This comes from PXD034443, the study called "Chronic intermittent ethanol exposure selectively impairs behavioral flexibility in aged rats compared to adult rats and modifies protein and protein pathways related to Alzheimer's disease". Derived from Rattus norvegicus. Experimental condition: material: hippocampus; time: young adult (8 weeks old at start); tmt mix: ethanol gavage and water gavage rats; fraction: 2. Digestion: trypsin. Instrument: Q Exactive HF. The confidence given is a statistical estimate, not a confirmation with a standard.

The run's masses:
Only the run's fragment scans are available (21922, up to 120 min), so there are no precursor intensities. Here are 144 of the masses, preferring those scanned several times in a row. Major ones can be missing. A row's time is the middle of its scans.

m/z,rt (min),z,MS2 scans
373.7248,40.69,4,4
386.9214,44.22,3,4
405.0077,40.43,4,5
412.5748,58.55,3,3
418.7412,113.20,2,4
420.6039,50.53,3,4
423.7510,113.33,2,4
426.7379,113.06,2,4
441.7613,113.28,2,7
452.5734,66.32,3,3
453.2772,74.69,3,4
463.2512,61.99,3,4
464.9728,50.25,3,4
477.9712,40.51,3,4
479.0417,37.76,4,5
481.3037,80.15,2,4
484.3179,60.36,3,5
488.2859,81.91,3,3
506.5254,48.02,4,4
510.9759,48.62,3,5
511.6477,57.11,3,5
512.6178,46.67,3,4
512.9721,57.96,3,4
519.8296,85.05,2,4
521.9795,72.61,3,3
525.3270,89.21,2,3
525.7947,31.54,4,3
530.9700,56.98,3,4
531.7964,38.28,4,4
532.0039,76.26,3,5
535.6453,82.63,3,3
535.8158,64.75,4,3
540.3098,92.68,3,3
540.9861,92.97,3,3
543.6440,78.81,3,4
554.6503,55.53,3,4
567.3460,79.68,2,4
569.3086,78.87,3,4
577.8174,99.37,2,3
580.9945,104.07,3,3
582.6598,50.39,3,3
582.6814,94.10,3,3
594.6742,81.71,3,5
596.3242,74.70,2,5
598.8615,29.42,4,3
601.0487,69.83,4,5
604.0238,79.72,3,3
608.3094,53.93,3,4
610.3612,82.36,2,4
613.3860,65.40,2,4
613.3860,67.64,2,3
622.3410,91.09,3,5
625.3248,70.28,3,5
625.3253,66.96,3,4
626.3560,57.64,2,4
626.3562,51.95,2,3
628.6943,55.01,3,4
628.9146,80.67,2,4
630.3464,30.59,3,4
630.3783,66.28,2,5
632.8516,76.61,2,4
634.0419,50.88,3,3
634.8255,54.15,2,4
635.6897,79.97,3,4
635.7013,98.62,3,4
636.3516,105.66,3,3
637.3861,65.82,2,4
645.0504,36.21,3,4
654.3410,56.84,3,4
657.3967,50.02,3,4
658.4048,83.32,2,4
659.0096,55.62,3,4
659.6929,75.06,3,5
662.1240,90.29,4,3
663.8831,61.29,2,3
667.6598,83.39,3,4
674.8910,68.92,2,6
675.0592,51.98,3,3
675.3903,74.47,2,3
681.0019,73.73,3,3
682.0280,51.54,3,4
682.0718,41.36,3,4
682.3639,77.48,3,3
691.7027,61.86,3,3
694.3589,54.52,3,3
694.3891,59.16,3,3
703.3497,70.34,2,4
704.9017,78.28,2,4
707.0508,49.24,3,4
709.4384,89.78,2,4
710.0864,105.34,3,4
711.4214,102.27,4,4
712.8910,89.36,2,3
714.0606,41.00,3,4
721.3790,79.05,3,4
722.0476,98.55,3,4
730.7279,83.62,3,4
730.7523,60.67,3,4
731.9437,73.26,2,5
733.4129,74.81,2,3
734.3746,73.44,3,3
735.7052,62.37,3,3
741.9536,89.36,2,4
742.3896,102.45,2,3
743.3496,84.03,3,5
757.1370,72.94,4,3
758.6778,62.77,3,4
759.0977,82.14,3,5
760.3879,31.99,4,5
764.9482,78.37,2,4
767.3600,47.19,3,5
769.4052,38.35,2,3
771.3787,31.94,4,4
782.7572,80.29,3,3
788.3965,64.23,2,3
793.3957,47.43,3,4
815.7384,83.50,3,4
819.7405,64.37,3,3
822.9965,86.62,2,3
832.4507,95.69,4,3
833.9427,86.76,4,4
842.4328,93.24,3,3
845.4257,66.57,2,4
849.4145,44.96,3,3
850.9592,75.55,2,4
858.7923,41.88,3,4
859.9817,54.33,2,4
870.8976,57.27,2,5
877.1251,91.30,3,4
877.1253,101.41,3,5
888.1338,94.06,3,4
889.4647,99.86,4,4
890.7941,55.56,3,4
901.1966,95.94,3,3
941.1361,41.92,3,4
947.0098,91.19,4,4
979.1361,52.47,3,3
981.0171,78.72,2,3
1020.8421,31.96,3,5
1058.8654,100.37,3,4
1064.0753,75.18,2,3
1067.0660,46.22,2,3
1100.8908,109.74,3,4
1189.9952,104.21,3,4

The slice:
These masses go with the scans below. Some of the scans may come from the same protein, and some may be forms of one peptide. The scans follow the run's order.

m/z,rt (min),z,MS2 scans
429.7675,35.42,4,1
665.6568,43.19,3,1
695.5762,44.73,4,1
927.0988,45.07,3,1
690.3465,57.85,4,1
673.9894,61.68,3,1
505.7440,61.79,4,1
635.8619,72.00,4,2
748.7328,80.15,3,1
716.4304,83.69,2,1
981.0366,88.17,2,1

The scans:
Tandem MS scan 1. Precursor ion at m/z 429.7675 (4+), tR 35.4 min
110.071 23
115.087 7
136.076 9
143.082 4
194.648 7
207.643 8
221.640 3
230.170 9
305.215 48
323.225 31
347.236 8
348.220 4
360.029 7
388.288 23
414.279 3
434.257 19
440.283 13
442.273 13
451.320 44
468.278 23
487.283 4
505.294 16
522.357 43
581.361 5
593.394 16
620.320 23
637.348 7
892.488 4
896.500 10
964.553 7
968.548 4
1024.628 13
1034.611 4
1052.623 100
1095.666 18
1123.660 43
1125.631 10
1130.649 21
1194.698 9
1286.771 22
Identified fragments: 115.09: internal-AA-CO, 143.08: internal-AA, 305.22: whole tag, 434.26: b1+, 451.32: y1+, 487.28: b2-H2O+, 505.29: b2+, 522.36: y2+, 593.39: y3+, 620.32: b3+, 1024.63: a4+, 1034.61: b4-H2O+, 1052.62: b4+, 1095.67: a5+, 1123.66: b5+, 1194.70: b6+
Top candidate: (tmtpro)-EADK(tmtpro)AAAK(tmtpro)
How sure: secure
Alternatives: nothing close
From: Brain acid soluble protein 1 (Basp1, Q05175)

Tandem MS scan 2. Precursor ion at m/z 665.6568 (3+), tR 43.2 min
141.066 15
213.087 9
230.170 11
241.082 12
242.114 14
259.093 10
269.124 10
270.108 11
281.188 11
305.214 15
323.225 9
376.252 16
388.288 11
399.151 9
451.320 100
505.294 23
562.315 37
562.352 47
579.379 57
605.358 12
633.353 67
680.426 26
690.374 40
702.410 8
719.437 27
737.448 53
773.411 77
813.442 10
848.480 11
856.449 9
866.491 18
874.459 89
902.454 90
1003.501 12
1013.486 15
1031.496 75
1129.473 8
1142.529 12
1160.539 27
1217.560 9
Identified fragments: 241.08: internal-EE-H2O, 259.09: internal-EE, 305.21: whole tag, 376.25: b1+, 451.32: y1+, 505.29: b2+, 562.32: b3+, 562.35: y2-NH3+, 579.38: y2+, 605.36: a4+, 633.35: b4+, 680.43: y3+, 690.37: b5+, 719.44: y4-H2O+, 737.45: y4+, 773.41: b6-H3PO4+, 848.48: y5-H2O+, 866.49: y5+, 902.45: b7-H3PO4+, 1031.50: b8-H3PO4+, 1129.47: b8+, 1160.54: b9-H3PO4+, 1217.56: b10-H3PO4+
Top candidate: (tmtpro)-AEGAGT(ph)EEEGTQK(tmtpro)
How sure: secure
Alternatives: nothing close
From: Brain acid soluble protein 1 (Basp1, Q05175)

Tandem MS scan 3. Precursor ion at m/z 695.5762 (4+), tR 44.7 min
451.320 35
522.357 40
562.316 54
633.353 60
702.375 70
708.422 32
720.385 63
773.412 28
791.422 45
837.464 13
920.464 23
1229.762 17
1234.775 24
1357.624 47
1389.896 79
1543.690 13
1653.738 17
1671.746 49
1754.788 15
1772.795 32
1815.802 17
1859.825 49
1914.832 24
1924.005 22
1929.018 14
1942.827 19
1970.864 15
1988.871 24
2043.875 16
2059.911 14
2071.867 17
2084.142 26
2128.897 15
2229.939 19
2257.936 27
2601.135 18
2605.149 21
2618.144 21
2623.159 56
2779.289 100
Identified fragments: 451.32: y1+, 522.36: y2+, 562.32: b3+, 633.35: b4+, 702.38: b5-H2O+, 708.42: y4+, 720.39: b5+, 773.41: b6-H2O+, 791.42: b6+, 837.46: y5+, 920.46: b7+, 1543.69: y12+, 1653.74: y14-H2O+, 1671.75: y14+, 1754.79: y15-H2O+, 1772.80: y15+, 1859.83: y16+, 1914.83: a18+, 1942.83: b18+, 1970.86: y17-H2O+, 1988.87: y17+, 2043.88: a19+, 2059.91: y18+, 2071.87: b19+, 2128.90: b20+, 2229.94: a21+, 2257.94: b21+, 2779.29: parent+
Top candidate: (tmtpro)-AGEASAESTGAADGAPQEEGEAK(tmtpro) plus a calcium ion in place of two protons (+37.947 Da), site not determined
How sure: probable
Alternatives: nothing close
From: Brain acid soluble protein 1 (Basp1, Q05175)

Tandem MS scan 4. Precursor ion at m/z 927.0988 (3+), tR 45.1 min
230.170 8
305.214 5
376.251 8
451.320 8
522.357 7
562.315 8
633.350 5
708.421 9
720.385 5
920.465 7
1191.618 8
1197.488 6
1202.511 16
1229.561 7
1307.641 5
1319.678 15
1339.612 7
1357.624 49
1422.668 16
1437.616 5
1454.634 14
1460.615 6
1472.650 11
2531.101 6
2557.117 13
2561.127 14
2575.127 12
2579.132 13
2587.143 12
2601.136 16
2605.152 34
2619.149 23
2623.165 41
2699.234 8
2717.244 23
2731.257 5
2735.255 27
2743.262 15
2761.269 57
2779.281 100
Same neutral mass as scan 3, at another charge and at about the same time. Recurring here: that scan's b3+, b4+, b5+, b7+, y1+, y2+ and y4+.
Identified fragments: 305.21: whole tag, 376.25: b1+, 451.32: y1+, 522.36: y2+, 562.32: b3+, 633.35: b4+, 708.42: y4+, 720.39: b5+, 920.47: b7+, 1191.62: y8+, 1307.64: b12+, 1319.68: y10+, 1454.63: y11-H2O+, 1460.62: b13+, 1472.65: y11+, 2779.28: parent+
Top candidate: (tmtpro)-AGEASAESTGAADGAPQEEGEAK(tmtpro) with a calcium ion in place of two protons (+37.947 Da); the site is not settled
How sure: probable
Alternatives: nothing close
From: Brain acid soluble protein 1 (Basp1, Q05175)

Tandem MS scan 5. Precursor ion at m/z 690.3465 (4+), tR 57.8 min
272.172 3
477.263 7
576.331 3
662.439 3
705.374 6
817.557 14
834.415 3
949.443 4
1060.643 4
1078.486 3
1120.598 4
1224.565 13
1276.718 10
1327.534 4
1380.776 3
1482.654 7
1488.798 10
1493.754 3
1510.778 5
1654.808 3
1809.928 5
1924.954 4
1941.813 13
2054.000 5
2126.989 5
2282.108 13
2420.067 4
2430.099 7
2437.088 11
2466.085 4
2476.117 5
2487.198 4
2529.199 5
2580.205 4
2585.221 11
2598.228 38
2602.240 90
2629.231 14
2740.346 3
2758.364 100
Identified fragments: 272.17: y2+, 477.26: b2+, 576.33: b3+, 705.37: b4+, 817.56: y4+, 834.42: b5+, 949.44: b6+, 1060.64: y6+, 1276.72: y8+, 1482.65: b11+, 1488.80: y10+, 1809.93: y13+, 1924.95: y14+, 1941.81: b15+, 2054.00: y15+, 2282.11: y17+, 2487.20: b17+, 2758.36: parent+
Top candidate: (tmtpro)-GDVEEDEAVPDSEQDIK(tmtpro)PR plus a sodium ion in place of a proton (+21.982 Da), site not determined
How sure: probable
Alternatives: nothing close
From: Transportin 2 (Tnpo2, D3ZER6)

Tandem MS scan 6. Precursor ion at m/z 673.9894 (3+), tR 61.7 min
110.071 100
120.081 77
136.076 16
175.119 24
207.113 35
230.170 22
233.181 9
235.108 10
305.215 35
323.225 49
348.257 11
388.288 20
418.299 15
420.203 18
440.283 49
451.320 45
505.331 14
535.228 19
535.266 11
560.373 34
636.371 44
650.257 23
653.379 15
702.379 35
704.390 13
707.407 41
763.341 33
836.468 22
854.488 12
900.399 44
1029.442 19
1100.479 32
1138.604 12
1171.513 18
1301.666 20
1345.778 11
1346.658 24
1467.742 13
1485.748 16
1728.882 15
Identified fragments: 110.07: imm. H, 120.08: imm. F, 136.08: imm. Y, 175.12: y1+, 305.22: whole tag, 420.20: y3+, 535.23: y4+, 650.26: y5+, 702.38: b3+, 763.34: y6+, 900.40: y7+, 1029.44: y8+, 1100.48: y9+, 1171.51: y10+
Top candidate: (tmtpro)-SFYFAAEHLDDMNR
How sure: secure
Alternatives: nothing close
From: Connector enhancer of kinase suppressor of ras 2 (Cnksr2, Q9Z1T4)

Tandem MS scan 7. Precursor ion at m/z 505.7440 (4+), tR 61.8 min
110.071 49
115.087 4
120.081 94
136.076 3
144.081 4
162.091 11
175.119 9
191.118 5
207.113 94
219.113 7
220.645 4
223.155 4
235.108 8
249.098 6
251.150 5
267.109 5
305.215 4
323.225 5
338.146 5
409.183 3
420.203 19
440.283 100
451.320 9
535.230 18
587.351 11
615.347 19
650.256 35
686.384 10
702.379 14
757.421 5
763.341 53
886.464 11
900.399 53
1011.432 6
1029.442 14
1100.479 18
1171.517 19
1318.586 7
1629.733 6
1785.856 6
Same neutral mass as scan 6, in a different charge state and at about the same time. The peaks in common include scan 6's y3+, y4+, y5+, y6+, y7+, y8+, y9+ and y10+.
Identified fragments: 110.07: imm. H, 120.08: imm. F, 136.08: imm. Y, 175.12: y1+, 191.12: internal-FA-CO, 219.11: internal-FA, 223.16: internal-HL-CO, 249.10: internal-EH-H2O, 251.15: internal-HL, 267.11: internal-EH, 305.22: whole tag, 338.15: internal-AEH, 409.18: internal-AAEH, 420.20: y3+, 535.23: y4+, 650.26: y5+, 702.38: b3+, 763.34: y6+, 900.40: y7+, 1011.43: y8-H2O+, 1029.44: y8+, 1100.48: y9+, 1171.52: y10+, 1318.59: y11+
Top candidate: (tmtpro)-SFYFAAEHLDDMNR
How sure: secure
Alternatives: nothing close
From: Connector enhancer of kinase suppressor of ras 2 (Cnksr2, Q9Z1T4)

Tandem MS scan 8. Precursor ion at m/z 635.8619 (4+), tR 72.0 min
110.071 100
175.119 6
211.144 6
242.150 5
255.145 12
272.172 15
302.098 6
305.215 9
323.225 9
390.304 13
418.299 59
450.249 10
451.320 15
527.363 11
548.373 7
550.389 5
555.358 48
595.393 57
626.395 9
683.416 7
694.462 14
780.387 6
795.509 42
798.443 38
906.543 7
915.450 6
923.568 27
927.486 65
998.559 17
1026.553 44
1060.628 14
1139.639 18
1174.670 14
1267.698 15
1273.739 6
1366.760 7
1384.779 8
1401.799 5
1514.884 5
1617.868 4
Identified fragments: 110.07: imm. H, 175.12: y1+, 211.14: internal-PL, 242.15: internal-IQ, 255.15: y2-NH3+, 272.17: y2+, 302.10: internal-GDE, 305.22: whole tag, 390.30: a1+, 418.30: b1+, 527.36: a2+, 555.36: b2+, 595.39: y5+, 626.40: b3+, 683.42: b4+, 694.46: y6+, 795.51: y7+, 798.44: b5+, 906.54: y8-NH3+, 923.57: y8+, 927.49: b6+, 998.56: a7+, 1026.55: b7+, 1060.63: y9+, 1139.64: b8+, 1174.67: y10+, 1267.70: b9+, 1273.74: y11+, 1366.76: b10+, 1384.78: y12-NH3+, 1401.80: y12+, 1514.88: y13+, 1617.87: b12+
Top candidate: (tmtpro)-IHAGDEVIQVNHQTVPLIPR
How sure: secure
Alternatives: nothing close
From: a variant or close relative of Connector enhancer of kinase suppressor of ras 2 (Cnksr2, Q9Z1T4)

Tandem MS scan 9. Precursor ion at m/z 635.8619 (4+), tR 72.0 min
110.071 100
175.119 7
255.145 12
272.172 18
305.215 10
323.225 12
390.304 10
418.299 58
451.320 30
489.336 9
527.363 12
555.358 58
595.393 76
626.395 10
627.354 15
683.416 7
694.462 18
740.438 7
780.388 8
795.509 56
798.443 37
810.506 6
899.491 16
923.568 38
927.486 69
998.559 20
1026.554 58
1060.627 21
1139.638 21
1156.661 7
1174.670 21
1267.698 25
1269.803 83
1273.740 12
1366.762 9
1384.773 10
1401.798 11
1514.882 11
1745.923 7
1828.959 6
Same precursor as scan 8 and at about the same time. Shared peaks include that scan's y6+, y7+, y8+, y9+, y10+, y11+, y12+ and y13+.
Identified fragments: 110.07: imm. H, 175.12: y1+, 255.15: y2-NH3+, 272.17: y2+, 305.22: whole tag, 390.30: a1+, 418.30: b1+, 527.36: a2+, 555.36: b2+, 595.39: y5+, 626.40: b3+, 683.42: b4+, 694.46: y6+, 795.51: y7+, 798.44: b5+, 899.49: a6+, 923.57: y8+, 927.49: b6+, 998.56: a7+, 1026.55: b7+, 1060.63: y9+, 1139.64: b8+, 1156.66: y10-H2O+, 1174.67: y10+, 1267.70: b9+, 1273.74: y11+, 1366.76: b10+, 1384.77: y12-NH3+, 1401.80: y12+, 1514.88: y13+, 1745.92: b13+, 1828.96: b14-H2O+
Top candidate: (tmtpro)-IHAGDEVIQVNHQTVPLIPR
How sure: secure
Alternatives: nothing close
From: a variant or close relative of Connector enhancer of kinase suppressor of ras 2 (Cnksr2, Q9Z1T4)

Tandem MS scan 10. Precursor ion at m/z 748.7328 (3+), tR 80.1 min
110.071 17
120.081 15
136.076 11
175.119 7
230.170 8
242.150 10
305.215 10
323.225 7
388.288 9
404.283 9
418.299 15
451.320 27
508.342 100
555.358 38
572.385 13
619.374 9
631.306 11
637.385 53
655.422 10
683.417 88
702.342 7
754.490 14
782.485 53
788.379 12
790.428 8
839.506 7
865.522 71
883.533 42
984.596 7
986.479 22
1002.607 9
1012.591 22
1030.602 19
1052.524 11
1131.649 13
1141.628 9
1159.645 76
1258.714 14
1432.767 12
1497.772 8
Identified fragments: 110.07: imm. H, 120.08: imm. F, 305.22: whole tag, 418.30: b1+, 451.32: y1+, 508.34: y2+, 555.36: b2+, 619.37: y3-H2O+, 637.39: y3+, 655.42: a3+, 683.42: b3+, 754.49: a4+, 782.49: b4+, 788.38: y4+, 865.52: b5-H2O+, 883.53: b5+, 986.48: y6+, 1002.61: a6+, 1012.59: b6-H2O+, 1030.60: b6+, 1131.65: a7+, 1141.63: b7-H2O+, 1159.65: b7+, 1258.71: b8+
Top candidate: (tmtpro)-LHQVTFEVPTC(triox)EGK(tmtpro)
How sure: probable
Alternatives: nothing close
From: Synaptoporin (Synpr, P22831)

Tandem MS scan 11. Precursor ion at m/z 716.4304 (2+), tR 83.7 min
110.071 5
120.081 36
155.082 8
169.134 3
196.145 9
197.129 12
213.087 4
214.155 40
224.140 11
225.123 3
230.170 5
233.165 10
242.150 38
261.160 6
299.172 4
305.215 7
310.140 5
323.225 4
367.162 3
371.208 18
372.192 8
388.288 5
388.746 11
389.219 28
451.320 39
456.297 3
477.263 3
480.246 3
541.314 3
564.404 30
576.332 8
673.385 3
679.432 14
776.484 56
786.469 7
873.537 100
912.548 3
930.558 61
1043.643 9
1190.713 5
Identified fragments: no ion series assigned
Top candidate: none found

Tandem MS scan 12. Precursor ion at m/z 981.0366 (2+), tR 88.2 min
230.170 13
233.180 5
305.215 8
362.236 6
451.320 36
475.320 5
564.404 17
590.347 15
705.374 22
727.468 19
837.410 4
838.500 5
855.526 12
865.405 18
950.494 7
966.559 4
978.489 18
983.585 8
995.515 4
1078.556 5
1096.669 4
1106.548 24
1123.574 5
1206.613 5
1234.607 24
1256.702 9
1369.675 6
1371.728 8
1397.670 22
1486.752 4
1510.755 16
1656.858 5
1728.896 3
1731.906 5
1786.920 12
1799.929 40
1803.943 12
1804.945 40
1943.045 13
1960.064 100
Identified fragments: 305.22: whole tag, 362.24: b1+, 451.32: y1+, 475.32: b2+, 564.40: y2+, 590.35: b3+, 705.37: b4+, 727.47: y3+, 837.41: a5+, 838.50: y4-NH3+, 855.53: y4+, 865.41: b5+, 950.49: a6+, 966.56: y5-NH3+, 978.49: b6+, 983.59: y5+, 1078.56: a7+, 1096.67: y6+, 1106.55: b7+, 1206.61: a8+, 1234.61: b8+, 1256.70: y7+, 1369.68: a9+, 1371.73: y8+, 1397.67: b9+, 1486.75: y9+, 1510.76: b10+
Top candidate: (tmtpro)-GLDDC(cam)LQQYIK(tmtpro)
How sure: secure
Alternatives: nothing close
From: Connector enhancer of kinase suppressor of ras 2 (Cnksr2, Q9Z1T4)

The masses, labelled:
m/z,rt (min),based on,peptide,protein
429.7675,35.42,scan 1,(tmtpro)-EADK(tmtpro)AAAK(tmtpro),Basp1
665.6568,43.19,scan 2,(tmtpro)-AEGAGT(ph)EEEGTQK(tmtpro),Basp1
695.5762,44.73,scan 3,"(tmtpro)-AGEASAESTGAADGAPQEEGEAK(tmtpro) and a calcium ion in place of two protons (+37.947 Da), position not fixed by the fragments",Basp1
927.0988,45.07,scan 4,(tmtpro)-AGEASAESTGAADGAPQEEGEAK(tmtpro) with a calcium ion in place of two protons (+37.947 Da); the site is not settled,Basp1
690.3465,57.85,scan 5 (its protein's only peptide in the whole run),"(tmtpro)-GDVEEDEAVPDSEQDIK(tmtpro)PR, carrying a sodium ion in place of a proton (+21.982 Da) at an undetermined site",Tnpo2 (rests on one peptide)
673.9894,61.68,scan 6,(tmtpro)-SFYFAAEHLDDMNR,Cnksr2
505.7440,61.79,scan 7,(tmtpro)-SFYFAAEHLDDMNR,Cnksr2
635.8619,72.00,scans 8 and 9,(tmtpro)-IHAGDEVIQVNHQTVPLIPR,a variant or close relative of Cnksr2
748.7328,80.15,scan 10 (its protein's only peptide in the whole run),(tmtpro)-LHQVTFEVPTC(triox)EGK(tmtpro),Synpr (rests on one peptide)
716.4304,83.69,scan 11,unknown,-
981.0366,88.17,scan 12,(tmtpro)-GLDDC(cam)LQQYIK(tmtpro),Cnksr2

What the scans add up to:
- Scans 1, 2, 3 and 4: 3 peptides of Brain acid soluble protein 1 (Basp1, Q05175). These scans cover residues 26-38, 73-80 and 123-145 of its 220 residues.
- Scans 6, 7, 8, 9 and 12: 3 peptides of Connector enhancer of kinase suppressor of ras 2 (Cnksr2, Q9Z1T4) or of its close relatives.